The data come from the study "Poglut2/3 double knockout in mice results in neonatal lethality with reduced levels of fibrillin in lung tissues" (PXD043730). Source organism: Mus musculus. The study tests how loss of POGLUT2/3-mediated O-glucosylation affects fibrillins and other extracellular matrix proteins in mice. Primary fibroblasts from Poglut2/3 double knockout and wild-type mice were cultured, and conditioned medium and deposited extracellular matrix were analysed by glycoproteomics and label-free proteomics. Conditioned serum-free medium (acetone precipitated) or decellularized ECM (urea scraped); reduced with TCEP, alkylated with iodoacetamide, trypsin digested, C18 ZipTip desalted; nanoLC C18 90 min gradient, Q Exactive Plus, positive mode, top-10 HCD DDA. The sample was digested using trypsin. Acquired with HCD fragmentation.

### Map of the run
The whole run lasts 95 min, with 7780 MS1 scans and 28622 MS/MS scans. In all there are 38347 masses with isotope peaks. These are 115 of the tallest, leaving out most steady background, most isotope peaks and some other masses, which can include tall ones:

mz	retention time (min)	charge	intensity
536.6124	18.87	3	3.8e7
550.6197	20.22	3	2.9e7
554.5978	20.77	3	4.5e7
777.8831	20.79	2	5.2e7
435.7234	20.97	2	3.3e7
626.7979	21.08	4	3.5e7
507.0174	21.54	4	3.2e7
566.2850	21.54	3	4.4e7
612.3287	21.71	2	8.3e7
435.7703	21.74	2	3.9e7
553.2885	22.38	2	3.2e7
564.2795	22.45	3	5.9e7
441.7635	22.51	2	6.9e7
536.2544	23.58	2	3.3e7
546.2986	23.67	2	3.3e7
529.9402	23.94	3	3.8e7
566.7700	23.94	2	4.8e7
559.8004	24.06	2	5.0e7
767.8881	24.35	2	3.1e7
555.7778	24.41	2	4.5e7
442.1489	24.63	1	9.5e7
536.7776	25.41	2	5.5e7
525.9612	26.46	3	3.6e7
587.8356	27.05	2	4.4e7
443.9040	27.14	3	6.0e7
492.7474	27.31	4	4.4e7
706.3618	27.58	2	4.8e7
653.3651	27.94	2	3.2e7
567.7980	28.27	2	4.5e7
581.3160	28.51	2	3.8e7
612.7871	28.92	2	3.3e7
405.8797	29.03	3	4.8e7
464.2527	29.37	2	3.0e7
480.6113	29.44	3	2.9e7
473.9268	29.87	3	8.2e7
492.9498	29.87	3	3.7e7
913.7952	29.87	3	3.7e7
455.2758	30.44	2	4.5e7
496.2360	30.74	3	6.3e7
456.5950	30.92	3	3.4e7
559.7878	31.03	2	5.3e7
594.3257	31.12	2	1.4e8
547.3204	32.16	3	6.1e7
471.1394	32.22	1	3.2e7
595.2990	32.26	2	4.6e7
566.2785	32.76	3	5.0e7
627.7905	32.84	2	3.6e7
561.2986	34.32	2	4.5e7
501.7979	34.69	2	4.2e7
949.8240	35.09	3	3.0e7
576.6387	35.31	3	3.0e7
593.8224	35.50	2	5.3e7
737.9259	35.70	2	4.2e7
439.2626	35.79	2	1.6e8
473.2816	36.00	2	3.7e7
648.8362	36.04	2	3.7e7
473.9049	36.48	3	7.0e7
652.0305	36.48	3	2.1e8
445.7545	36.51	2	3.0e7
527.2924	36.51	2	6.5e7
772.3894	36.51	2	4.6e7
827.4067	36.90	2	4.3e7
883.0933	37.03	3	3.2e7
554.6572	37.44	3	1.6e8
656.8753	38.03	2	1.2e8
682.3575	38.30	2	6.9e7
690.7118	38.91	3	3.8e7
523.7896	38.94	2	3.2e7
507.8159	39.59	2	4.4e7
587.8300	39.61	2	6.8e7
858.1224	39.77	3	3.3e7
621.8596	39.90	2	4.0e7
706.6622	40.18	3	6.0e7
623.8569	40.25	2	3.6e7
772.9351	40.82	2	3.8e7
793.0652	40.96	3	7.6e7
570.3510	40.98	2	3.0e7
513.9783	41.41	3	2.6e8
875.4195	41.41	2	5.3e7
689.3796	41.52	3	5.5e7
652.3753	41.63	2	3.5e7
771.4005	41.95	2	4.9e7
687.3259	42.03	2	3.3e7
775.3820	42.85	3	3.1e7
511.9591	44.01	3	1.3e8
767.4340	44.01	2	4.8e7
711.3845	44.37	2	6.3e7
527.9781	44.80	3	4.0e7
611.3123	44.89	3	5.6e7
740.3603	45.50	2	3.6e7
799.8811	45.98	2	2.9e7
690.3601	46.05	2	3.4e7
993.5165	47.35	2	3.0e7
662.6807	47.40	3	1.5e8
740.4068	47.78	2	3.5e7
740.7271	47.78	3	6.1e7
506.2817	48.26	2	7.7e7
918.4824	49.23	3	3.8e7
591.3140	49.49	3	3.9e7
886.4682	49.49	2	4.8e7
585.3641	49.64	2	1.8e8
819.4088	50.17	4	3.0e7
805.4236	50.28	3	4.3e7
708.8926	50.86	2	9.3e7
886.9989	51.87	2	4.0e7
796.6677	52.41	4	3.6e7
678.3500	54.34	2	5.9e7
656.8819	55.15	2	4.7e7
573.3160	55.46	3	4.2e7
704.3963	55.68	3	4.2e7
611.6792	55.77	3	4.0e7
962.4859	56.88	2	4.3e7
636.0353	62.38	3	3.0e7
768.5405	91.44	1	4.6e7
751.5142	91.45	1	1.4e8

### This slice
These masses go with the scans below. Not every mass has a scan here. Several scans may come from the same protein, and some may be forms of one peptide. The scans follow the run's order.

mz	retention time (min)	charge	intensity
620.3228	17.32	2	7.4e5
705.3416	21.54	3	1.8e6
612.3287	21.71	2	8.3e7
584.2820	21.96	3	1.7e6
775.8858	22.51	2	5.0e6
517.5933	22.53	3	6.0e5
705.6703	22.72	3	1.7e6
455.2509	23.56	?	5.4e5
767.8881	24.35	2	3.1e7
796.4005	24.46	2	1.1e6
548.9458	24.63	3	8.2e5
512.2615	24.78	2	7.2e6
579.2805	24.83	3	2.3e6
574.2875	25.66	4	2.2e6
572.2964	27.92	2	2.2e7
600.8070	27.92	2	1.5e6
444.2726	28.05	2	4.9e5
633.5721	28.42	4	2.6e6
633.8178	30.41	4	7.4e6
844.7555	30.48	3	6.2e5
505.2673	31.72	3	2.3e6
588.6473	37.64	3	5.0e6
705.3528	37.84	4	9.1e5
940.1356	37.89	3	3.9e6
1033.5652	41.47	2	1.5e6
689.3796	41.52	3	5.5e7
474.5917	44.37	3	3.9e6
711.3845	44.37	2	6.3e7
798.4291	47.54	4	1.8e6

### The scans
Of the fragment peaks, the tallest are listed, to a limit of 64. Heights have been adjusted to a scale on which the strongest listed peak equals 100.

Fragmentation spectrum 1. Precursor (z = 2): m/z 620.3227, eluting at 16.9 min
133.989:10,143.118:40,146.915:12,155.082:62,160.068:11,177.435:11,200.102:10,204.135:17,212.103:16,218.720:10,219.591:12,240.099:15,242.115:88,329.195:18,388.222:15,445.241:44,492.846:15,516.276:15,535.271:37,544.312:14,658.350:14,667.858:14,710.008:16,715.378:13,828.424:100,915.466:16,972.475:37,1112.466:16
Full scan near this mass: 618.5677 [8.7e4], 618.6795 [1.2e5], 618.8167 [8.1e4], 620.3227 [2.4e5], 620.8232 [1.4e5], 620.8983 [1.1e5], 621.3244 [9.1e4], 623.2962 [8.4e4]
Leading candidate: GLPGSP[Oxidation]GNVGPSGK (fairly confident, 90%)
Source protein: Collagen alpha-2(I) chain (Col1a2, Q01149)
Fragment matches:
- 204.135: y2
- 388.222: y4
- 445.241: y5
- 544.312: y6
- 658.350: y7
- 715.378: y8
- 828.424: y9
- 915.466: y10
- 972.475: y11
- 535.271: y12++
- 143.118: a2
- 155.082: int PG
- 242.115: int PGS

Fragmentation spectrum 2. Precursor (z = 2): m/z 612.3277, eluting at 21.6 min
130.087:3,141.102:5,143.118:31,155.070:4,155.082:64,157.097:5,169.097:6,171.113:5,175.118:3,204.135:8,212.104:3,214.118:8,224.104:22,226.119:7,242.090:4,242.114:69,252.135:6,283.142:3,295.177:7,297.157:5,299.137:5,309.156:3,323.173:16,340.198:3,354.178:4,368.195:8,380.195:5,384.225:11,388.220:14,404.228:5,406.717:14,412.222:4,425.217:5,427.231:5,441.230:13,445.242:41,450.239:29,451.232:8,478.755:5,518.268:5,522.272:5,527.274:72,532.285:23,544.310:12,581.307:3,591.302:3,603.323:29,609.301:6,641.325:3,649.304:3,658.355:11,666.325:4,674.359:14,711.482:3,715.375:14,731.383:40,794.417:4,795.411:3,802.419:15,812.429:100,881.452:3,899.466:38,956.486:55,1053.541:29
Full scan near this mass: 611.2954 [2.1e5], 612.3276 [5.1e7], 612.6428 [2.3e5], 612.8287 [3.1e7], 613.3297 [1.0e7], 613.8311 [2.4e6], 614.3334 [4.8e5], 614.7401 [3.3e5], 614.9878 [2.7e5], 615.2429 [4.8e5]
Against scan 1, this peptide measures about 15.99 Da lighter. Recurring here: that scan's y2, y4, y5, y6, y7 and y8. Moved by the same mass, divided by the ion's charge: that scan's y9 to 812.429, y10 to 899.466, y11 to 956.486, y12++ to 527.274.
Leading candidate: GLPGSPGNVGPSGK (confident, 99%)
Source protein: Collagen alpha-2(I) chain (Col1a2, Q01149)
Fragment matches:
- 204.135: y2
- 388.220: y4
- 445.242: y5
- 544.310: y6
- 658.355: y7
- 715.375: y8
- 812.429: y9
- 406.717: y9++
- 899.466: y10
- 450.239: y10++
- 956.486: y11
- 1053.541: y12
- 527.274: y12++
- 171.113: b2
- 412.222: b5
- 130.087: y1-NH3
- 427.231: y5-H2O
- 641.325: y7-NH3
- 794.417: y9-H2O
- 795.411: y9-NH3
- 881.452: y10-H2O
- 441.230: y10-H2O++
- 518.268: y12-H2O++
- 143.118: a2
- 384.225: a5
- 603.323: p-H2O++
- 155.082: int PG
- 157.097: int VG
- 214.118: int NV
- 224.104: int PGS-H2O
- 242.114: int PGS
- 299.137: int GSPG
- 368.195: int PGNV
- 425.217: int PGNVG
- 522.272: int PGNVGP

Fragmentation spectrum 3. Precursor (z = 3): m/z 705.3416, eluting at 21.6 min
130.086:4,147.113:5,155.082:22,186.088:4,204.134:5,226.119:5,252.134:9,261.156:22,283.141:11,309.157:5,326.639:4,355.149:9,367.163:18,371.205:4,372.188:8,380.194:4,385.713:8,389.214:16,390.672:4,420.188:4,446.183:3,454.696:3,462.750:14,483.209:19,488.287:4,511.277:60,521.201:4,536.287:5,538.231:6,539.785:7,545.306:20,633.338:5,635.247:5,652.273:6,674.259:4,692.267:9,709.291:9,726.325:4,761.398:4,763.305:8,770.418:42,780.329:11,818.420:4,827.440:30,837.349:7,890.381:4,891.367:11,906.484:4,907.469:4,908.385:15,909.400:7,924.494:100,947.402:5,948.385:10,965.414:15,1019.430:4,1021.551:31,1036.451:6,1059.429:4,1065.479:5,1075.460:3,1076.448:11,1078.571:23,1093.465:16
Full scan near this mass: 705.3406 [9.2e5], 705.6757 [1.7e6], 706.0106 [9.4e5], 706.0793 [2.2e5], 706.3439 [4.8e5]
Leading candidate: GAPGPDGNNGAQGPPGPQGVQGGK (confident, 99%)
Source protein: Collagen alpha-2(I) chain (Col1a2, Q01149)
Fragment matches:
- 147.113: y1
- 204.134: y2
- 261.156: y3
- 389.214: y4
- 488.287: y5
- 545.306: y6
- 770.418: y8
- 385.713: y8++
- 827.440: y9
- 924.494: y10
- 462.750: y10++
- 1021.551: y11
- 511.277: y11++
- 1078.571: y12
- 539.785: y12++
- 226.119: b3
- 283.141: b4
- 380.194: b5
- 780.329: b9
- 837.349: b10
- 908.385: b11
- 1036.451: b12
- 1093.465: b13
- 130.086: y1-NH3
- 371.205: y4-H2O
- 372.188: y4-NH3
- 907.469: y10-NH3
- 763.305: b9-NH3
- 890.381: b11-H2O
- 891.367: b11-NH3
- 1019.430: b12-NH3
- 1075.460: b13-H2O
- 1076.448: b13-NH3
- 1065.479: a13
- 155.082: int PG
- 186.088: int QG
- 252.134: int PGP
- 309.157: int GPPG
- 367.163: int PGPD
- 536.287: int PGPQGV
- 538.231: int PGPDGN

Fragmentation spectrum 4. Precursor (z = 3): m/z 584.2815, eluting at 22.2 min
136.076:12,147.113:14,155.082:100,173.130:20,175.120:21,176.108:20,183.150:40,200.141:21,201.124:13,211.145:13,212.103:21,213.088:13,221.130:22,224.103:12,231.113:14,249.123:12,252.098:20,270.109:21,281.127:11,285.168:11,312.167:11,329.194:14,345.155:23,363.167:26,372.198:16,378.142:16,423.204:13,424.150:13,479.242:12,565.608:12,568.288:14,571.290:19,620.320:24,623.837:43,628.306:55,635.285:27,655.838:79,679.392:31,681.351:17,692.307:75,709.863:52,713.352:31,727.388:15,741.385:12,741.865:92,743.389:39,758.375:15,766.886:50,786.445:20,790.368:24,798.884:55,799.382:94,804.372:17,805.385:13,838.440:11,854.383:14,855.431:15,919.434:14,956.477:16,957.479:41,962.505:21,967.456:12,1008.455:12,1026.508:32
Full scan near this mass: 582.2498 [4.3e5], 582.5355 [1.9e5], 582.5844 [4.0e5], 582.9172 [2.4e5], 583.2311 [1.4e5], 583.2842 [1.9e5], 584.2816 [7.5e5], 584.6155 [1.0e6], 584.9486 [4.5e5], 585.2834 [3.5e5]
Leading candidate: GPNGDAGRPGEPGLM[Oxidation]GPR (fairly confident, 90%)
Source protein: Collagen alpha-2(I) chain (Col1a2, Q01149)
Fragment matches:
- 175.120: y1
- 329.194: y3
- 743.389: y7
- 372.198: y7++
- 1026.508: y10
- 620.320: y12++
- 655.838: y13++
- 713.352: y14++
- 741.865: y15++
- 798.884: y16++
- 155.082: b2
- 363.167: b8++
- 1008.455: b11
- 312.167: y3-NH3
- 679.392: y7-CH4SO
- 962.505: y10-CH4SO
- 623.837: y13-CH4SO++
- 681.351: y14-CH4SO++
- 709.863: y15-CH4SO++
- 766.886: y16-CH4SO++
- 790.368: y16-NH3++
- 252.098: b3-NH3
- 424.150: b5-NH3
- 804.372: b9-H2O
- 285.168: int AGR
- 799.382: y16++ isotope

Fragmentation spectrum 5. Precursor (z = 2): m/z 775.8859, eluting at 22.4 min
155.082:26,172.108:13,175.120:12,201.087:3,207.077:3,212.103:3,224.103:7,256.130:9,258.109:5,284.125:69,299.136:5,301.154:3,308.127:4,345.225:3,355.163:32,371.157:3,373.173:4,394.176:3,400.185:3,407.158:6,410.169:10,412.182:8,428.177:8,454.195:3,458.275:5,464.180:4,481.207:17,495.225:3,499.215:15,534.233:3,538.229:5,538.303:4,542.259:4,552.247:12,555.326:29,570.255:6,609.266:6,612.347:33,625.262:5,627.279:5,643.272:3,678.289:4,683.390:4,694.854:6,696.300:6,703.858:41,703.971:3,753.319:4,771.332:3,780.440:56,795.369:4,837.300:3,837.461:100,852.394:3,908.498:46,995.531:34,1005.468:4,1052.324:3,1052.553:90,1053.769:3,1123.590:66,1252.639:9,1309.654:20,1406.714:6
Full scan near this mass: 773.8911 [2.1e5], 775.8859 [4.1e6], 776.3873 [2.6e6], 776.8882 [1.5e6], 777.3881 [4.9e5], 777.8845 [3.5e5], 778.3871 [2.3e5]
Leading candidate: GSPGEAGSAGPAGPP[Oxidation]GLR (fairly confident, 90%)
Source protein: Collagen alpha-2(I) chain (Col1a2, Q01149)
Fragment matches:
- 175.120: y1
- 345.225: y3
- 458.275: y4
- 555.326: y5
- 612.347: y6
- 683.390: y7
- 780.440: y8
- 837.461: y9
- 908.498: y10
- 995.531: y11
- 1052.553: y12
- 1123.590: y13
- 1252.639: y14
- 1309.654: y15
- 1406.714: y16
- 703.858: y16++
- 299.136: b4
- 428.177: b5
- 499.215: b6
- 643.272: b8
- 771.332: b10
- 538.303: y5-NH3
- 694.854: y16-H2O++
- 224.103: b3-H2O
- 410.169: b5-H2O
- 481.207: b6-H2O
- 538.229: b7-H2O
- 625.262: b8-H2O
- 696.300: b9-H2O
- 753.319: b10-H2O
- 400.185: a5
- 155.082: int PG
- 201.087: int EA
- 258.109: int GEA
- 284.125: int PGE
- 355.163: int PGEA
- 371.157: int SPGE
- 412.182: int PGEAG

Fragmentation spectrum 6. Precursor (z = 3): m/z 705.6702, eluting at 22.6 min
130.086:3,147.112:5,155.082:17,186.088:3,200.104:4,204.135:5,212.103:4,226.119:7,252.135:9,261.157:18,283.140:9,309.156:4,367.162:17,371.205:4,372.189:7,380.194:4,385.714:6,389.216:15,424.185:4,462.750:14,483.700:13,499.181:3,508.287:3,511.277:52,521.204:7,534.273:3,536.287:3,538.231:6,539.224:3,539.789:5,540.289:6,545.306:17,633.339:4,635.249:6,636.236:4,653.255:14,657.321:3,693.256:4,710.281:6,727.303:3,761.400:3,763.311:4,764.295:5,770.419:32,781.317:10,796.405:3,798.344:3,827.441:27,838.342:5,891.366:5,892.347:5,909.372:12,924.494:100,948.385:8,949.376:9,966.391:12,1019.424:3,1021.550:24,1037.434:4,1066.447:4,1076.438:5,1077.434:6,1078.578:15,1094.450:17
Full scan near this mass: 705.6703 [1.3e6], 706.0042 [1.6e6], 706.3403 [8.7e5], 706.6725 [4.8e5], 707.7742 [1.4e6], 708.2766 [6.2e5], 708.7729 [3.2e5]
Compared with scan 3, this peptide measures about 0.99 Da heavier. Recurring here: that scan's y8++, y9, y10, y10++, y11, y11++, y12 and y12++. Shifted by that mass: scan 3's b9 to 781.317, b10 to 838.342, b11 to 909.372, b12 to 1037.434, b13 to 1094.450.
Leading candidate: GAPGPDGNN[Deamidated]GAQGPPGPQGVQGGK (fairly confident, 85%); or GAPGPDGN[Deamidated]NGAQGPPGPQGVQGGK (doubtful, 10%)
Localization is not certain.
Source protein: Collagen alpha-2(I) chain (Col1a2, Q01149)
Fragment matches (top candidate):
- 147.112: y1
- 204.135: y2
- 261.157: y3
- 389.216: y4
- 545.306: y6
- 770.419: y8
- 385.714: y8++
- 827.441: y9
- 924.494: y10
- 462.750: y10++
- 1021.550: y11
- 511.277: y11++
- 1078.578: y12
- 539.789: y12++
- 226.119: b3
- 283.140: b4
- 380.194: b5
- 781.317: b9
- 838.342: b10
- 909.372: b11
- 1037.434: b12
- 1094.450: b13
- 130.086: y1-NH3
- 371.205: y4-H2O
- 372.189: y4-NH3
- 763.311: b9-H2O
- 764.295: b9-NH3
- 891.366: b11-H2O
- 892.347: b11-NH3
- 1019.424: b12-H2O
- 1076.438: b13-H2O
- 1077.434: b13-NH3
- 155.082: int PG
- 186.088: int QG
- 200.104: int AQ
- 252.135: int PGP
- 309.156: int GPPG
- 367.162: int PGPD
- 424.185: int PGPDG
- 499.181: int PDGNN[Deamidated]
- 536.287: int PGPQGV
- 538.231: int PGPDGN
- 540.289: y12++ isotope

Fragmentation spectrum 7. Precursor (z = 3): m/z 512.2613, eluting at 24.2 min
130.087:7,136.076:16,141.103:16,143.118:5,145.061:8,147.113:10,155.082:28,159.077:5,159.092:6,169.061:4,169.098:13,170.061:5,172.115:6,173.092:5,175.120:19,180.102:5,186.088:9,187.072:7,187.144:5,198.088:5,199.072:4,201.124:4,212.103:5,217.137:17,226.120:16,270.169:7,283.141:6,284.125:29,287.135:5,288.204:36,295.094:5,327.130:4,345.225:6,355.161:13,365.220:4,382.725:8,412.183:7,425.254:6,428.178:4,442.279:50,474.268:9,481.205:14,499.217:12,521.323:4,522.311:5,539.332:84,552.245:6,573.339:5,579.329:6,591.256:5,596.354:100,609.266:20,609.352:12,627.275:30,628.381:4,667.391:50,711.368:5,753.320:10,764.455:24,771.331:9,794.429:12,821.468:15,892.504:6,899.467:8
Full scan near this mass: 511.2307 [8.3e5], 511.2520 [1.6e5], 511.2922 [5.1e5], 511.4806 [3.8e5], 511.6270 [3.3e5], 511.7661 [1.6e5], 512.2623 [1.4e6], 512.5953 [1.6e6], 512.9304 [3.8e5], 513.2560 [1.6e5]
Compared with scan 5, this peptide measures about 16.00 Da lighter. The peaks in common include scan 5's b5, b6, b10, y1 and y3. Moved by the same mass: scan 5's y4 to 442.279, y5 to 539.332, y6 to 596.354, y7 to 667.391, y9 to 821.468.
Leading candidate: GSPGEAGSAGPAGPPGLR (confident, 99%)
Source protein: Collagen alpha-2(I) chain (Col1a2, Q01149)
Fragment matches:
- 175.120: y1
- 288.204: y2
- 345.225: y3
- 442.279: y4
- 539.332: y5
- 270.169: y5++
- 596.354: y6
- 667.391: y7
- 382.725: y8++
- 821.468: y9
- 892.504: y10
- 145.061: b2
- 428.178: b5
- 499.217: b6
- 771.331: b10
- 425.254: y4-NH3
- 522.311: y5-NH3
- 579.329: y6-NH3
- 481.205: b6-H2O
- 753.320: b10-H2O
- 141.103: int PA-CO
- 155.082: int PG
- 159.077: int SA
- 169.061: int GE-H2O
- 169.098: int PA
- 187.072: int GE
- 226.120: int AGP
- 283.141: int GPAG
- 284.125: int PGE
- 287.135: int AGSA
- 355.161: int PGEA
- 365.220: int PPGL
- 412.183: int PGEAG

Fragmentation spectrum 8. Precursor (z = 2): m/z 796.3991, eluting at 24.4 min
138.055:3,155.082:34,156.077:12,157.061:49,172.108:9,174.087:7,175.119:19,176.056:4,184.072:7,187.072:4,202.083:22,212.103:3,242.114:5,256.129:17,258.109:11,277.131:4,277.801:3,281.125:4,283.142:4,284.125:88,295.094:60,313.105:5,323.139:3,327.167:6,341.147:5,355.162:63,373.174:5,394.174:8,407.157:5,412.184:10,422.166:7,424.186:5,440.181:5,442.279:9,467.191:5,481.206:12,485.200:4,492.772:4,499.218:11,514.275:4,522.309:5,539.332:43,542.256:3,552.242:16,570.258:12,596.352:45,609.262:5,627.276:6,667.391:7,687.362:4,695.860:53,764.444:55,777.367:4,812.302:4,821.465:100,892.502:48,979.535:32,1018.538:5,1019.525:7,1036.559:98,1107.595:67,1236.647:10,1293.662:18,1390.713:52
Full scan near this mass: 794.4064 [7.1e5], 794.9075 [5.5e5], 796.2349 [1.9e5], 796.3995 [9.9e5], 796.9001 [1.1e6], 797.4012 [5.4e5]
Compared with scan 7, this peptide measures about 57.02 Da heavier. The peaks in common include scan 7's y1, y4, y5, y6, y7, y9 and y10. Shifted by that mass: that scan's b2 to 202.083, b5 to 485.200.
Leading candidate: [Carbamidomethyl]-GSPGEAGSAGPAGPPGLR (leaning, 70%)
Source protein: Collagen alpha-2(I) chain (Col1a2, Q01149), if the peptide is right
Fragment matches:
- 175.119: y1
- 442.279: y4
- 539.332: y5
- 596.352: y6
- 667.391: y7
- 764.444: y8
- 821.465: y9
- 892.502: y10
- 979.535: y11
- 1036.559: y12
- 1107.595: y13
- 1236.647: y14
- 1293.662: y15
- 1390.713: y16
- 695.860: y16++
- 202.083: b2
- 485.200: b5
- 522.309: y5-NH3
- 1018.538: y12-H2O
- 1019.525: y12-NH3
- 184.072: b2-H2O
- 281.125: b3-H2O
- 467.191: b5-H2O
- 174.087: a2
- 155.082: int PG
- 187.072: int GE
- 242.114: int SPG
- 258.109: int GEA
- 283.142: int GPAG
- 284.125: int PGE
- 355.162: int PGEA
- 412.184: int PGEAG
- 499.218: int PGEAGS

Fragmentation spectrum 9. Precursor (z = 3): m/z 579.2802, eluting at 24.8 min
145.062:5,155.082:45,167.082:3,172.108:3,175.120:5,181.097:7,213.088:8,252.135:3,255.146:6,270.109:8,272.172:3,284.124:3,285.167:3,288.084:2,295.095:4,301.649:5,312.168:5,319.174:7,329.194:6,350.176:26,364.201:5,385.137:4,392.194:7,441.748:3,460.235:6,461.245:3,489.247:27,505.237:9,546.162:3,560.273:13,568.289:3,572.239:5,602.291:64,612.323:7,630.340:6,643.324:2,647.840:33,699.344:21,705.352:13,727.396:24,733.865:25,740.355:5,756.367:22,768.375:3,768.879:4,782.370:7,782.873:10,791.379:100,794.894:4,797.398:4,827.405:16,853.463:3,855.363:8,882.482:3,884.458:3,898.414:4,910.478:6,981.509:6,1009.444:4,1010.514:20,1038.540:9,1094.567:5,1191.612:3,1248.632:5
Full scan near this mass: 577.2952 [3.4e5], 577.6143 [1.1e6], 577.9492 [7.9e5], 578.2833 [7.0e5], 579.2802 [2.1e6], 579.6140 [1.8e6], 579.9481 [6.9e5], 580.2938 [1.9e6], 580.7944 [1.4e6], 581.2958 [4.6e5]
Compared with scan 4, this peptide measures about 15.00 Da lighter. Shared peaks include that scan's b2, y1 and y3. Moved by the same mass, divided by the ion's charge: that scan's y16++ to 791.379.
Leading candidate: GPN[Deamidated]GDAGRPGEPGLMGPR (confident, 99%)
Source protein: Collagen alpha-2(I) chain (Col1a2, Q01149)
Fragment matches:
- 175.120: y1
- 272.172: y2
- 329.194: y3
- 460.235: y4
- 630.340: y6
- 727.396: y7
- 364.201: y7++
- 1010.514: y10
- 612.323: y12++
- 647.840: y13++
- 705.352: y14++
- 733.865: y15++
- 791.379: y16++
- 560.273: y17+++
- 155.082: b2
- 270.109: b3
- 1009.444: b11
- 255.146: y2-NH3
- 312.168: y3-NH3
- 782.370: y16-H2O++
- 782.873: y16-NH3++
- 213.088: int PN[Deamidated]
- 284.124: int PGE
- 285.167: int AGR
- 288.084: int N[Deamidated]GD
- 385.137: int PN[Deamidated]GD

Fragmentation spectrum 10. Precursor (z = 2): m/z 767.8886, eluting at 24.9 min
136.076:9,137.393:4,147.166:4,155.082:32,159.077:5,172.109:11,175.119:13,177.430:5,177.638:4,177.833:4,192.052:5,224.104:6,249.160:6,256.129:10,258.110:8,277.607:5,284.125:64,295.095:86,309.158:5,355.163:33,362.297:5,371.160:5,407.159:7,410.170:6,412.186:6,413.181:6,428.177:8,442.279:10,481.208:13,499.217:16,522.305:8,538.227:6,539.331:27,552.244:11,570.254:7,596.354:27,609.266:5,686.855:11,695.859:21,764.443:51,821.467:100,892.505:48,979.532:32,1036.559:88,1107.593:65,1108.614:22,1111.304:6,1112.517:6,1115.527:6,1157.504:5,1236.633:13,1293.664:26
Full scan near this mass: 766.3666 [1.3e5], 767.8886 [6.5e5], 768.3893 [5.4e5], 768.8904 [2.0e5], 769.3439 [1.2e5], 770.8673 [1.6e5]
The same neutral mass as scan 7, at another charge. Recurring here: scan 7's b5, b6, y1, y4, y5, y6, y9 and y10.
Leading candidate: GSPGEAGSAGPAGPPGLR (confident, 99%)
Source protein: Collagen alpha-2(I) chain (Col1a2, Q01149)
Fragment matches:
- 175.119: y1
- 442.279: y4
- 539.331: y5
- 596.354: y6
- 764.443: y8
- 821.467: y9
- 892.505: y10
- 979.532: y11
- 1036.559: y12
- 1107.593: y13
- 1236.633: y14
- 1293.664: y15
- 695.859: y16++
- 428.177: b5
- 499.217: b6
- 522.305: y5-NH3
- 686.855: y16-H2O++
- 224.104: b3-H2O
- 410.170: b5-H2O
- 481.208: b6-H2O
- 538.227: b7-H2O
- 155.082: int PG
- 159.077: int SA
- 258.110: int GEA
- 284.125: int PGE
- 309.158: int GPPG
- 355.163: int PGEA
- 371.160: int SPGE
- 412.186: int PGEAG

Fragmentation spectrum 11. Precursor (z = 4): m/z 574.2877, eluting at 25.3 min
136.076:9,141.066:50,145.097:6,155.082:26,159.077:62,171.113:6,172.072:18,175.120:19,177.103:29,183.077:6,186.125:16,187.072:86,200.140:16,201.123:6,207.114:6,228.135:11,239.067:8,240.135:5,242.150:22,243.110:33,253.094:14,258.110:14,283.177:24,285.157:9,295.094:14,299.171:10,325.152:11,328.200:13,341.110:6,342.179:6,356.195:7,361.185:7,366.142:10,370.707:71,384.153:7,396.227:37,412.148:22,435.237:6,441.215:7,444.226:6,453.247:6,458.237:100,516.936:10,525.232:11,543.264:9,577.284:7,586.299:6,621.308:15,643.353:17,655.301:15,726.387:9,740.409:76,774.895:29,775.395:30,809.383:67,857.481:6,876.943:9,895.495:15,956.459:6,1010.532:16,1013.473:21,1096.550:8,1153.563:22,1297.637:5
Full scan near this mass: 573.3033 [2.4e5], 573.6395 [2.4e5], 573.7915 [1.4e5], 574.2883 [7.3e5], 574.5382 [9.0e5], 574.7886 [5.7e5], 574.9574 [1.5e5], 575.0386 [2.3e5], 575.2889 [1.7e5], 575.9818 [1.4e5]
Leading candidate: GEAGNIGFP[Oxidation]GPKGPSGDPGKPGER (leaning, 70%)
Source protein: Collagen alpha-2(I) chain (Col1a2, Q01149), if the peptide is right
Fragment matches:
- 175.120: y1
- 361.185: y3
- 458.237: y4
- 643.353: y6
- 740.409: y7
- 370.707: y7++
- 1096.550: y11
- 1153.563: y12
- 577.284: y12++
- 774.895: y16++
- 516.936: y16+++
- 876.943: y18++
- 187.072: b2
- 258.110: b3
- 1013.473: b11
- 441.215: y4-NH3
- 285.157: y5-NH3++
- 412.148: b5-NH3
- 525.232: b6-NH3
- 159.077: a2
- 155.082: int GP
- 171.113: int IG
- 172.072: int GN
- 186.125: int KG
- 200.140: int NI-CO
- 228.135: int NI
- 243.110: int AGN
- 283.177: int GPK
- 342.179: int GNIG
- 356.195: int AGNI
- 396.227: int P[Oxidation]GPK
- 453.247: int P[Oxidation]GPKG
- 775.395: y16++ isotope

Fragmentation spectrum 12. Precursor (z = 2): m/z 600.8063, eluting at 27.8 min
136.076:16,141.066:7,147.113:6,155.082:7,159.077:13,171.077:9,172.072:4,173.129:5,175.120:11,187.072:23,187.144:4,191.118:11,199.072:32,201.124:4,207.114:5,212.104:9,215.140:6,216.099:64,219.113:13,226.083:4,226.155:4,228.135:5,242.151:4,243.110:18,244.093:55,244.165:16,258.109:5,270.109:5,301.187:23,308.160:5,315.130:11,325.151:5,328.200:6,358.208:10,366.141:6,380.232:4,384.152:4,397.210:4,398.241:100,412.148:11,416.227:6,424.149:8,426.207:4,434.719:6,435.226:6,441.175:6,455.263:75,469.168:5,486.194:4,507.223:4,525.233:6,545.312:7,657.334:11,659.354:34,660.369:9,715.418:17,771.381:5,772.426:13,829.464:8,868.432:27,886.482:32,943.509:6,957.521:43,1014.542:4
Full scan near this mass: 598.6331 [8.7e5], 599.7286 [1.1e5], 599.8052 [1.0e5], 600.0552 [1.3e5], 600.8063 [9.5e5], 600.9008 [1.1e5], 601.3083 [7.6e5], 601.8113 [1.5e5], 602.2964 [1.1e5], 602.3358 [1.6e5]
Leading candidate: [Carbamidomethyl]-GEAGNIGFPGPK (tentative, 50%); or GE[Carbamidomethyl]AGNIGFPGPK (doubtful, 10%)
Localization is not certain.
Source protein: Collagen alpha-2(I) chain (Col1a2, Q01149), if the peptide is right
Fragment matches (top candidate):
- 147.113: y1
- 244.165: y2
- 301.187: y3
- 398.241: y4
- 545.312: y5
- 715.418: y7
- 358.208: y7++
- 829.464: y8
- 886.482: y9
- 957.521: y10
- 244.093: b2
- 315.130: b3
- 486.194: b5
- 226.155: y2-H2O
- 380.232: y4-H2O
- 435.226: y9-NH3++
- 226.083: b2-H2O
- 469.168: b5-NH3
- 216.099: a2
- 155.082: int PG
- 172.072: int GN
- 228.135: int NI
- 243.110: int AGN
- 258.109: int EAG

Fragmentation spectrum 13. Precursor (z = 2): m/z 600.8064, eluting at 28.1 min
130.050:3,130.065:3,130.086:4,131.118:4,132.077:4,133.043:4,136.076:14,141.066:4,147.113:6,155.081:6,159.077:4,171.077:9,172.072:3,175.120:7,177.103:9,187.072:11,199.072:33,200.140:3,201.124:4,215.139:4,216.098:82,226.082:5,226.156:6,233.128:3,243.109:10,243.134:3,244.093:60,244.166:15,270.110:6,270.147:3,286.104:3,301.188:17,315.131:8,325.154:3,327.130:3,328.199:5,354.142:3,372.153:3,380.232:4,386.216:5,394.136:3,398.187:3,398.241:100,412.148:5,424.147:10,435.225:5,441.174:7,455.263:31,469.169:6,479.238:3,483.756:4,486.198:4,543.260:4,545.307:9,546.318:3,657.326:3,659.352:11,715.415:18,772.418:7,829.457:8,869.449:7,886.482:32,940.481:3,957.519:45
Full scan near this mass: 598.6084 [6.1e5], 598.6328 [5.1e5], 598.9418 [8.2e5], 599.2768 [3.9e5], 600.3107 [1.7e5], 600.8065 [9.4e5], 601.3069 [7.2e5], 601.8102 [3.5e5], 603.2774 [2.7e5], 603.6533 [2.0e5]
Leading candidate: [Carbamidomethyl]-GEAGNIGFPGPK (tentative, 55%); or GE[Carbamidomethyl]AGNIGFPGPK (doubtful, 15%)
Localization is not certain.
Source protein: Collagen alpha-2(I) chain (Col1a2, Q01149), if the peptide is right
Fragment matches (top candidate):
- 147.113: y1
- 244.166: y2
- 301.188: y3
- 398.241: y4
- 545.307: y5
- 715.415: y7
- 829.457: y8
- 886.482: y9
- 957.519: y10
- 244.093: b2
- 315.131: b3
- 372.153: b4
- 486.198: b5
- 130.086: y1-NH3
- 226.156: y2-H2O
- 380.232: y4-H2O
- 869.449: y9-NH3
- 226.082: b2-H2O
- 354.142: b4-H2O
- 469.169: b5-NH3
- 216.098: a2
- 155.081: int PG
- 172.072: int GN
- 243.109: int AGN

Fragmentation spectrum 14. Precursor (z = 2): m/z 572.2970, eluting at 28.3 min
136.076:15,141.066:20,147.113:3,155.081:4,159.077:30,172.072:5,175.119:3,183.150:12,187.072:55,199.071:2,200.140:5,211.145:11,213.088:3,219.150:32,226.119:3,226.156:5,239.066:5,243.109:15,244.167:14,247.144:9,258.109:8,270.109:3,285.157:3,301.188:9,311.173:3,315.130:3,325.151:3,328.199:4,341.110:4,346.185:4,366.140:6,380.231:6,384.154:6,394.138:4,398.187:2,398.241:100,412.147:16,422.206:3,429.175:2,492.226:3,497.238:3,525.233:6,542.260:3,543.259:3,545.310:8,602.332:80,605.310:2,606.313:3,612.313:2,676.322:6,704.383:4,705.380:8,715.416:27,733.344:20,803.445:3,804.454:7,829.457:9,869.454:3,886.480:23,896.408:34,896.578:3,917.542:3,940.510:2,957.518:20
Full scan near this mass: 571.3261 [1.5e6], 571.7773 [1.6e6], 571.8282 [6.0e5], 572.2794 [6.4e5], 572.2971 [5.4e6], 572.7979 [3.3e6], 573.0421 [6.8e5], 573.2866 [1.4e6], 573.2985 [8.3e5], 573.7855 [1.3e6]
Leading candidate: GEAGNIGFPGPK (confident, 99%)
Source protein: Collagen alpha-2(I) chain (Col1a2, Q01149)
Fragment matches:
- 147.113: y1
- 244.167: y2
- 301.188: y3
- 398.241: y4
- 545.310: y5
- 602.332: y6
- 715.416: y7
- 829.457: y8
- 886.480: y9
- 957.518: y10
- 187.072: b2
- 258.109: b3
- 315.130: b4
- 429.175: b5
- 542.260: b6
- 226.156: y2-H2O
- 380.231: y4-H2O
- 869.454: y9-NH3
- 412.147: b5-NH3
- 525.233: b6-NH3
- 159.077: a2
- 155.081: int PG
- 172.072: int GN
- 243.109: int AGN
- 285.157: int GNI
Looks chimeric with: GAPLVVIC[Carbamidomethyl]QGK, 2+, precursor 571.33. Ions: b3 226.119, y4 492.226, y5 605.310, y6 704.383, y7 803.445

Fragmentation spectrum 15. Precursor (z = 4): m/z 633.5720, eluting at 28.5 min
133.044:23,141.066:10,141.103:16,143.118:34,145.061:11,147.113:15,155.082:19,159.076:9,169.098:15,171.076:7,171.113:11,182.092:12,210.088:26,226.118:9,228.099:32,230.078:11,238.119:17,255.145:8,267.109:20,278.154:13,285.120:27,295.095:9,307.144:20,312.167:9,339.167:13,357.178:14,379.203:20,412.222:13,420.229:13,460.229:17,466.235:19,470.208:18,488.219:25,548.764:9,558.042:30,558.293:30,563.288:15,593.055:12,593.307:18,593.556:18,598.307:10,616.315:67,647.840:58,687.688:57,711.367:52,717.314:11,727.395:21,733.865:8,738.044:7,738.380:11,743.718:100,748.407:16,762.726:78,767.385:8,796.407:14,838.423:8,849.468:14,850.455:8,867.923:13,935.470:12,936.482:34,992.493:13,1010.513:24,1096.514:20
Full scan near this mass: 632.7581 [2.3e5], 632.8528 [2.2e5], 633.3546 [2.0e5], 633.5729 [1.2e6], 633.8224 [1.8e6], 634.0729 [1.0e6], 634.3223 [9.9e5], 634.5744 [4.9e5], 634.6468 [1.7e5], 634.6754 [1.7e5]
Against scan 9, the neutral mass is about 795.44 Da heavier. Shared peaks include that scan's y7, y10, y13++ and y15++.
Leading candidate: GSTGPAGIRGPNGDAGRPGEPGLMGPR (fairly confident, 90%)
Source protein: Collagen alpha-2(I) chain (Col1a2, Q01149)
Fragment matches:
- 727.395: y7
- 1010.513: y10
- 647.840: y13++
- 733.865: y15++
- 867.923: y18++
- 687.688: y21+++
- 711.367: y22+++
- 743.718: y23+++
- 762.726: y24+++
- 796.407: y25+++
- 145.061: b2
- 838.423: b19++
- 255.145: y2-NH3
- 312.167: y3-NH3
- 992.493: y10-H2O
- 228.099: b3-H2O
- 285.120: b4-H2O
- 141.066: int TG-H2O
- 141.103: int PA-CO
- 155.082: int GP
- 159.076: int TG
- 169.098: int PA
- 226.118: int GPA
Looks chimeric with: GIC[Carbamidomethyl]STTNILC[Carbamidomethyl]K, 2+, precursor 633.82. Ions: y1 147.113, b2 171.113, y2 307.144, y3 420.229, y6 748.407, y8 936.482, y9 1096.514

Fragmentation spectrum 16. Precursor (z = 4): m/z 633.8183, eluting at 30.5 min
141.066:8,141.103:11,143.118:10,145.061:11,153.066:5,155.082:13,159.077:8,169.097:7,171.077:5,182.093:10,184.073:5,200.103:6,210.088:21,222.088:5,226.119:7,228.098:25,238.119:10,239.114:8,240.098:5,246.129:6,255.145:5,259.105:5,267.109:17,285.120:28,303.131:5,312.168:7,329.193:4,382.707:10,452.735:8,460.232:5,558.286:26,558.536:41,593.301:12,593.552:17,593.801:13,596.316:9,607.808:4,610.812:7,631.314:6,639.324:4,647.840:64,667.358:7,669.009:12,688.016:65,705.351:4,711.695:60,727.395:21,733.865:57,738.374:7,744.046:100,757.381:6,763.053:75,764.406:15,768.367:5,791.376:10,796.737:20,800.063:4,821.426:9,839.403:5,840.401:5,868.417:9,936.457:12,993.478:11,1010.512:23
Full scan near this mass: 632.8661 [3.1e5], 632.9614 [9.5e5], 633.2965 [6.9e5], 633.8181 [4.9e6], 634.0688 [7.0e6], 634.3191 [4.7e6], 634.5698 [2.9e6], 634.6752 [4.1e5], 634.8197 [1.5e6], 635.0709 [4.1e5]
Against scan 15, the neutral mass is about 0.99 Da heavier. The peaks in common include that scan's b2, y7, y10, y13++ and y15++. Moved by the same mass, divided by the ion's charge: scan 15's y18++ to 868.417, y21+++ to 688.016, y22+++ to 711.695, y23+++ to 744.046, y24+++ to 763.053.
Leading candidate: GSTGPAGIRGPN[Deamidated]GDAGRPGEPGLMGPR (confident, 98%)
Source protein: Collagen alpha-2(I) chain (Col1a2, Q01149)
Fragment matches:
- 329.193: y3
- 460.232: y4
- 727.395: y7
- 1010.512: y10
- 647.840: y13++
- 705.351: y14++
- 733.865: y15++
- 791.376: y16++
- 868.417: y18++
- 631.314: y19+++
- 669.009: y20+++
- 688.016: y21+++
- 711.695: y22+++
- 744.046: y23+++
- 763.053: y24+++
- 796.737: y25+++
- 145.061: b2
- 303.131: b4
- 255.145: y2-NH3
- 312.168: y3-NH3
- 839.403: y8-NH3
- 993.478: y10-NH3
- 639.324: y13-NH3++
- 228.098: b3-H2O
- 285.120: b4-H2O
- 141.066: int TG-H2O
- 141.103: int PA-CO
- 155.082: int GP
- 159.077: int TG
- 169.097: int PA
- 226.119: int GPA
- 840.401: y8-NH3 isotope

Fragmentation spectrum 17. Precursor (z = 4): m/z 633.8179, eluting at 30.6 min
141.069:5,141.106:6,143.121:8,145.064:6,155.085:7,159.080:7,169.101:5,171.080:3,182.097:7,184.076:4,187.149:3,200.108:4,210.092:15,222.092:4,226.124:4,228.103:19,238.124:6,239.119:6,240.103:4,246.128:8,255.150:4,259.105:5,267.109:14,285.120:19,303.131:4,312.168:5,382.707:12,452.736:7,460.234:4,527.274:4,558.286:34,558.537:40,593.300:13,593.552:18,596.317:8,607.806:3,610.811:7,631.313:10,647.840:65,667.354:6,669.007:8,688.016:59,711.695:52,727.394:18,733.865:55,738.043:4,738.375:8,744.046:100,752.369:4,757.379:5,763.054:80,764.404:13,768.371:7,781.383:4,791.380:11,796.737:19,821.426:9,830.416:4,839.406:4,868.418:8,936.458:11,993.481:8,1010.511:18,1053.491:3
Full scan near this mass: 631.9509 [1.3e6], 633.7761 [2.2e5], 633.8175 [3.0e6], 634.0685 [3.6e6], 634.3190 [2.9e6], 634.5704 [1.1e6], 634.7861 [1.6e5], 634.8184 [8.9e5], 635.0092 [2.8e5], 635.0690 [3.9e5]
Same precursor as scan 16 and at about the same time. Recurring here: scan 16's y18++, y19+++, y20+++, y21+++, y22+++, y23+++, y24+++ and y25+++.
Leading candidate: GSTGPAGIRGPN[Deamidated]GDAGRPGEPGLMGPR (confident, 98%)
Source protein: Collagen alpha-2(I) chain (Col1a2, Q01149)
Fragment matches:
- 460.234: y4
- 727.394: y7
- 1010.511: y10
- 647.840: y13++
- 733.865: y15++
- 791.380: y16++
- 868.418: y18++
- 631.313: y19+++
- 669.007: y20+++
- 688.016: y21+++
- 711.695: y22+++
- 744.046: y23+++
- 763.054: y24+++
- 796.737: y25+++
- 303.131: b4
- 312.168: y3-NH3
- 839.406: y8-NH3
- 993.481: y10-NH3
- 285.120: b4-H2O

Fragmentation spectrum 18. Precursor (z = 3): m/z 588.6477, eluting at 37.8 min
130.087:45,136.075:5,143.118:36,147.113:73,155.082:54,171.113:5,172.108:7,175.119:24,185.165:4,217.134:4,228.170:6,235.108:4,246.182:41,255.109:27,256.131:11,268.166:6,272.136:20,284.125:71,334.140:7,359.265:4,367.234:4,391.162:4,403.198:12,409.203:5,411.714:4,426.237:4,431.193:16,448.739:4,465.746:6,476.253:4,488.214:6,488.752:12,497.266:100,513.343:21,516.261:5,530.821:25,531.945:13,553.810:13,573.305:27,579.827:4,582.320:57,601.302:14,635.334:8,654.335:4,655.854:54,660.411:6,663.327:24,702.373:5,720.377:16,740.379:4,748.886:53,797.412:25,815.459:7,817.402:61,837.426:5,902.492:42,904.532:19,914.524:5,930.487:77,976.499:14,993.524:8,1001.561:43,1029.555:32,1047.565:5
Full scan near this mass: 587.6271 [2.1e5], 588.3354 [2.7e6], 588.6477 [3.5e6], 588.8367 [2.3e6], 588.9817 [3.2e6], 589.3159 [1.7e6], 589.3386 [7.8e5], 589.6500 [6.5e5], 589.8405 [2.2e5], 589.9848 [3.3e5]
Leading candidate: GLPGEFGLPGPAGPRGER (confident, 99%)
Source protein: Collagen alpha-2(I) chain (Col1a2, Q01149)
Fragment matches:
- 175.119: y1
- 448.739: y9++
- 993.524: y10
- 497.266: y10++
- 553.810: y11++
- 582.320: y12++
- 655.854: y13++
- 720.377: y14++
- 748.886: y15++
- 797.412: y16++
- 531.945: y16+++
- 171.113: b2
- 268.166: b3
- 601.302: b6
- 702.373: b15++
- 654.335: y6-NH3
- 411.714: y8-NH3++
- 976.499: y10-NH3
- 488.752: y10-NH3++
- 740.379: y15-NH3++
- 143.118: a2
- 573.305: a6
- 284.125: int PGE
- 334.140: int GEF
- 391.162: int GEFG
- 431.193: int PGEF
- 488.214: int PGEFG

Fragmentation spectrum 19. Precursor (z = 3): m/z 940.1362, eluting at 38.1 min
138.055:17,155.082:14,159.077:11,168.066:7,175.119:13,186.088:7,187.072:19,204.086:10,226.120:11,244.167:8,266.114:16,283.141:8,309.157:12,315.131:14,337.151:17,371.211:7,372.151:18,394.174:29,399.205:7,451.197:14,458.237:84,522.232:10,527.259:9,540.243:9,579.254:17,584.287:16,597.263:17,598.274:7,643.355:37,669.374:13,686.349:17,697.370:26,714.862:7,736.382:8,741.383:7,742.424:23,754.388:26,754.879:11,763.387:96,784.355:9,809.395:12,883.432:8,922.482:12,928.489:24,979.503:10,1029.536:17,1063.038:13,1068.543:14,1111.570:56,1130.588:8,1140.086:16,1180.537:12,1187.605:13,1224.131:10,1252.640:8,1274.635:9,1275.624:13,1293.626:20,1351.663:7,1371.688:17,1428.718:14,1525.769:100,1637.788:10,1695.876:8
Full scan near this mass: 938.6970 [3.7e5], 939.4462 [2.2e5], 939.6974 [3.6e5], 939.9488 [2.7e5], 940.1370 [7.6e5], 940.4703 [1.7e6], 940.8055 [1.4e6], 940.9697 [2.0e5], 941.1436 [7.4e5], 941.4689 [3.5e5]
Leading candidate: GEQGPAGPPGFQGLPGPSGTTGEVGKPGER (confident, 99%)
Source protein: Collagen alpha-2(I) chain (Col1a2, Q01149)
Fragment matches:
- 175.119: y1
- 458.237: y4
- 643.355: y6
- 742.424: y7
- 928.489: y9
- 1029.536: y10
- 1130.588: y11
- 1187.605: y12
- 1274.635: y13
- 1371.688: y14
- 686.349: y14++
- 1428.718: y15
- 714.862: y15++
- 1525.769: y16
- 763.387: y16++
- 1695.876: y18
- 1063.038: y22++
- 1111.570: y23++
- 1140.086: y24++
- 1224.131: y26++
- 1252.640: y27++
- 187.072: b2
- 315.131: b3
- 372.151: b4
- 540.243: b6
- 597.263: b7
- 1180.537: b13
- 1293.626: b14
- 754.388: y16-H2O++
- 754.879: y16-NH3++
- 451.197: b5-H2O
- 522.232: b6-H2O
- 579.254: b7-H2O
- 1275.624: b14-H2O
- 159.077: a2
- 155.082: int GP
- 186.088: int QG
- 226.120: int GPA
- 283.141: int QGP
- 309.157: int GPPG
- 399.205: int PPGF
- 584.287: int PPGFQG

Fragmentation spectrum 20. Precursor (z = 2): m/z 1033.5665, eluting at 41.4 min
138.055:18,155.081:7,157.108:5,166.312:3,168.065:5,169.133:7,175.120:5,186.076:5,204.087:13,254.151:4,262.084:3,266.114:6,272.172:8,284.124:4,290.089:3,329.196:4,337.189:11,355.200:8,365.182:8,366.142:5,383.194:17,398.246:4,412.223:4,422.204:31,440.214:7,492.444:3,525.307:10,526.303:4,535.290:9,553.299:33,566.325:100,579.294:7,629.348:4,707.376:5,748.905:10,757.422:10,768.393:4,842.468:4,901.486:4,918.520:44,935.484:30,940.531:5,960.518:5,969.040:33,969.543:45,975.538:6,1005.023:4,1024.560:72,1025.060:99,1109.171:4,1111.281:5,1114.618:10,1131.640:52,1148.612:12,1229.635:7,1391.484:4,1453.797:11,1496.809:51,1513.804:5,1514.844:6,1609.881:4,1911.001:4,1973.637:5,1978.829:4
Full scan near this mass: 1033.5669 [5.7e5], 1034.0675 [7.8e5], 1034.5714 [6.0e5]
Leading candidate: EGPVGLPGIDGRPGPIGPAGPR (confident, 99%)
Source protein: Collagen alpha-2(I) chain (Col1a2, Q01149)
Fragment matches:
- 175.120: y1
- 272.172: y2
- 329.196: y3
- 918.520: y10
- 1131.640: y12
- 566.325: y12++
- 757.422: y16++
- 842.468: y18++
- 940.531: y20++
- 969.040: y21++
- 284.124: b3
- 383.194: b4
- 440.214: b5
- 553.299: b6
- 707.376: b8
- 935.484: b10
- 1148.612: b12
- 157.108: y1-H2O
- 901.486: y10-NH3
- 1114.618: y12-NH3
- 1229.635: y13-NH3
- 1496.809: y16-NH3
- 748.905: y16-NH3++
- 1609.881: y17-NH3
- 960.518: y21-NH3++
- 266.114: b3-H2O
- 365.182: b4-H2O
- 422.204: b5-H2O
- 535.290: b6-H2O
- 355.200: a4
- 412.223: a5
- 525.307: a6
- 1024.560: p-H2O++
- 1025.060: p-NH3++
- 155.081: int GP
- 254.151: int GPV
- 969.543: y21++ isotope

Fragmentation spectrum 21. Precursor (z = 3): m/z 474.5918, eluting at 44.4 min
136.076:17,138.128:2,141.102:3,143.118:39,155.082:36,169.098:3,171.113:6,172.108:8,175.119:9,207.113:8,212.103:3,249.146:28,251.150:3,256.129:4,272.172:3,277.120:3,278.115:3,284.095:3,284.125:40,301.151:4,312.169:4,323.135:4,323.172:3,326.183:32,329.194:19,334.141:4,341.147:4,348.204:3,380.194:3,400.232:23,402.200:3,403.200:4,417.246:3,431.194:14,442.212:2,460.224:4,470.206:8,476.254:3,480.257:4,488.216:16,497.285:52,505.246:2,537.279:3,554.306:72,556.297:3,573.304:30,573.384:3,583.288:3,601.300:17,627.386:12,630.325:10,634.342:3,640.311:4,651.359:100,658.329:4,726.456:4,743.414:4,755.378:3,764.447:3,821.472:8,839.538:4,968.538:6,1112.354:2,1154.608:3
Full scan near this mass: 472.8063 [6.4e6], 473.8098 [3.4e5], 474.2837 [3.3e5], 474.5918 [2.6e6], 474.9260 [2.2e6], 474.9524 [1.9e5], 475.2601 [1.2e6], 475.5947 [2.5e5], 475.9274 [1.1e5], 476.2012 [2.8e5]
Relative to scan 18, the neutral mass is about 342.17 Da lighter. The peaks in common include scan 18's b2, b6 and y1. Shifted by that mass, divided by the ion's charge: scan 18's y10 to 651.359 (y7 here), y10++ to 326.183 (y7++ here).
Leading candidate: GLPGEFGLPGPAGPR (confident, 99%)
Source protein: Collagen alpha-2(I) chain (Col1a2, Q01149)
Fragment matches:
- 175.119: y1
- 272.172: y2
- 329.194: y3
- 400.232: y4
- 497.285: y5
- 249.146: y5++
- 554.306: y6
- 651.359: y7
- 326.183: y7++
- 764.447: y8
- 821.472: y9
- 968.538: y10
- 1154.608: y12
- 171.113: b2
- 601.300: b6
- 312.169: y3-NH3
- 480.257: y5-NH3
- 537.279: y6-NH3
- 476.254: y10-NH3++
- 583.288: b6-H2O
- 640.311: b7-H2O
- 143.118: a2
- 573.304: a6
- 141.102: int PA-CO
- 155.082: int PG
- 169.098: int PA
- 277.120: int EF
- 284.125: int PGE
- 323.172: int PGPA
- 334.141: int GEF
- 380.194: int PGPAG
- 431.194: int PGEF
- 488.216: int PGEFG

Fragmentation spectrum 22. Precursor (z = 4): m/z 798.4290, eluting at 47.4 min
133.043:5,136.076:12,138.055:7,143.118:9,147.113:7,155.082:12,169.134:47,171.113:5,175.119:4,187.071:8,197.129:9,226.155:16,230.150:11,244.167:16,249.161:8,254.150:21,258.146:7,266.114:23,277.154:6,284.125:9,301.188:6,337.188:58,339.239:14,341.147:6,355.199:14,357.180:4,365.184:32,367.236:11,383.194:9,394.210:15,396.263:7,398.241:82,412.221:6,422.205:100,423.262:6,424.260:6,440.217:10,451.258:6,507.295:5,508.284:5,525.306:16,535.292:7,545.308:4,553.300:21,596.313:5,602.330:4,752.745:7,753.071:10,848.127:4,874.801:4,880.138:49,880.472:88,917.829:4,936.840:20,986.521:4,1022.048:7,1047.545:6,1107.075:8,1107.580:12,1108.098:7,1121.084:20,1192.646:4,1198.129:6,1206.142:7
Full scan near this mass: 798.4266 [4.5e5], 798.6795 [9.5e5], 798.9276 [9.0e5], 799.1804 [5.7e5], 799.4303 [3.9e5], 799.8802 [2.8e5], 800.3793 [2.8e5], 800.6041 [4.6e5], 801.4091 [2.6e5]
Compared with scan 20, this peptide measures about 1124.57 Da heavier. Shared peaks include scan 20's b3, b4, b5 and b6.
Leading candidate: EGPVGLPGIDGRPGPIGPAGPRGEAGNIGFPGPK (fairly confident, 90%)
Source protein: Collagen alpha-2(I) chain (Col1a2, Q01149)
Fragment matches:
- 147.113: y1
- 244.167: y2
- 301.188: y3
- 398.241: y4
- 545.308: y5
- 602.330: y6
- 1022.048: y22++
- 752.745: y24+++
- 880.138: y28+++
- 917.829: y29+++
- 936.840: y30+++
- 187.071: b2
- 284.125: b3
- 383.194: b4
- 440.217: b5
- 553.300: b6
- 226.155: y2-H2O
- 266.114: b3-H2O
- 365.184: b4-H2O
- 422.205: b5-H2O
- 535.292: b6-H2O
- 355.199: a4
- 412.221: a5
- 525.306: a6
- 143.118: int GL-CO
- 155.082: int GP
- 169.134: int PV-CO
- 171.113: int GL
- 197.129: int PV
- 254.150: int GPV
- 367.236: int PVGL
- 596.313: int PGIDGR
- 880.472: y28+++ isotope

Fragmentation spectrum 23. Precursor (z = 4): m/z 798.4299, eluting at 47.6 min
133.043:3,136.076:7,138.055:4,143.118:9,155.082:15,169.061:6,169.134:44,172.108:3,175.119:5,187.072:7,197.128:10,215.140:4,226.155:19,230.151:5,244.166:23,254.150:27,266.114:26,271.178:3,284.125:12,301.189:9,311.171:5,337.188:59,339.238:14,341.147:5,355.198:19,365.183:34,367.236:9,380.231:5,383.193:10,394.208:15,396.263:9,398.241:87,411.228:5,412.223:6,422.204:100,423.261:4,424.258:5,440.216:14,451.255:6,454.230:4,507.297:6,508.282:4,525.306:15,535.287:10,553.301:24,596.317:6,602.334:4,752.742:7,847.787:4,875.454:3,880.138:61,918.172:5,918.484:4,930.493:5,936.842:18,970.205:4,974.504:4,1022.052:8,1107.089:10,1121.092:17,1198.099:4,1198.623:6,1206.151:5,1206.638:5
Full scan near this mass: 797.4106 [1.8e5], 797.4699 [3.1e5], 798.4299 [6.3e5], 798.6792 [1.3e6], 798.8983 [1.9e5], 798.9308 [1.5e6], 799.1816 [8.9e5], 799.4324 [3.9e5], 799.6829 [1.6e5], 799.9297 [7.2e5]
The same precursor as scan 22 and at about the same time. Shared peaks include scan 22's y2, y3, y4, y6, y22++, y24+++, y28+++ and y30+++.
Leading candidate: EGPVGLPGIDGRPGPIGPAGPRGEAGNIGFPGPK (fairly confident, 90%)
Source protein: Collagen alpha-2(I) chain (Col1a2, Q01149)
Fragment matches:
- 244.166: y2
- 301.189: y3
- 398.241: y4
- 602.334: y6
- 1022.052: y22++
- 752.742: y24+++
- 847.787: y27+++
- 880.138: y28+++
- 936.842: y30+++
- 187.072: b2
- 284.125: b3
- 383.193: b4
- 440.216: b5
- 553.301: b6
- 226.155: y2-H2O
- 380.231: y4-H2O
- 169.061: b2-H2O
- 266.114: b3-H2O
- 365.183: b4-H2O
- 422.204: b5-H2O
- 535.287: b6-H2O
- 974.504: b11-H2O
- 355.198: a4
- 412.223: a5
- 525.306: a6
- 155.082: int GP
- 169.134: int PV-CO
- 197.128: int PV
- 254.150: int GPV
- 311.171: int GPVG
- 367.236: int PVGL
- 596.317: int PGIDGR

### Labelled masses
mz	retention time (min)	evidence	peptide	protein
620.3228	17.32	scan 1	GLPGSP[Oxidation]GNVGPSGK	Col1a2
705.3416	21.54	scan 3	GAPGPDGNNGAQGPPGPQGVQGGK	Col1a2
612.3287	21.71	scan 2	GLPGSPGNVGPSGK	Col1a2
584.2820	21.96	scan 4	GPNGDAGRPGEPGLM[Oxidation]GPR	Col1a2
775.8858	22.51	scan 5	GSPGEAGSAGPAGPP[Oxidation]GLR	Col1a2
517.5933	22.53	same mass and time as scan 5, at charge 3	GSPGEAGSAGPAGPP[Oxidation]GLR	Col1a2
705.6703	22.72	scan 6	GAPGPDGNN[Deamidated]GAQGPPGPQGVQGGK (site uncertain)	Col1a2
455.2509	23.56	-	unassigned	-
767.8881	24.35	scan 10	GSPGEAGSAGPAGPPGLR	Col1a2
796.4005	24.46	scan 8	[Carbamidomethyl]-GSPGEAGSAGPAGPPGLR (uncertain)	Col1a2, if the peptide is right
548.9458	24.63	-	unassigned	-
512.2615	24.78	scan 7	GSPGEAGSAGPAGPPGLR	Col1a2
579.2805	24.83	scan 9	GPN[Deamidated]GDAGRPGEPGLMGPR	Col1a2
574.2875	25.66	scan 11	GEAGNIGFP[Oxidation]GPKGPSGDPGKPGER (uncertain)	Col1a2, if the peptide is right
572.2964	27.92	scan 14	GEAGNIGFPGPK	Col1a2
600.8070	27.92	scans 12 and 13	[Carbamidomethyl]-GEAGNIGFPGPK (uncertain)	Col1a2, if the peptide is right
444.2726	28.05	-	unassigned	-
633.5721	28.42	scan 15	GSTGPAGIRGPNGDAGRPGEPGLMGPR	Col1a2
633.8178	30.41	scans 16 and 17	GSTGPAGIRGPN[Deamidated]GDAGRPGEPGLMGPR	Col1a2
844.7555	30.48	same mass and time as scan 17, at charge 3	GSTGPAGIRGPN[Deamidated]GDAGRPGEPGLMGPR	Col1a2
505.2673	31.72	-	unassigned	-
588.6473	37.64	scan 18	GLPGEFGLPGPAGPRGER	Col1a2
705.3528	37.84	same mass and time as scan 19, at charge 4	GEQGPAGPPGFQGLPGPSGTTGEVGKPGER	Col1a2
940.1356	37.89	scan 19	GEQGPAGPPGFQGLPGPSGTTGEVGKPGER	Col1a2
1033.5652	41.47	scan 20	EGPVGLPGIDGRPGPIGPAGPR	Col1a2
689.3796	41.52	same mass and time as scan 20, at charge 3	EGPVGLPGIDGRPGPIGPAGPR	Col1a2
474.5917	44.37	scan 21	GLPGEFGLPGPAGPR	Col1a2
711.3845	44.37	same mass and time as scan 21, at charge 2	GLPGEFGLPGPAGPR	Col1a2
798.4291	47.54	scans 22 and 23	EGPVGLPGIDGRPGPIGPAGPRGEAGNIGFPGPK	Col1a2

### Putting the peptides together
- Scans 1, 2, 3, 4, 5, 6, 7, 9, 10, 14, 15, 16, 17, 18, 19, 20, 21, 22 and 23: 11 peptides of Collagen alpha-2(I) chain (Col1a2, Q01149). These scans cover residues 388-405, 430-504 and 526-597 of its 1372 residues. Scans 8, 11, 12 and 13 may belong here too.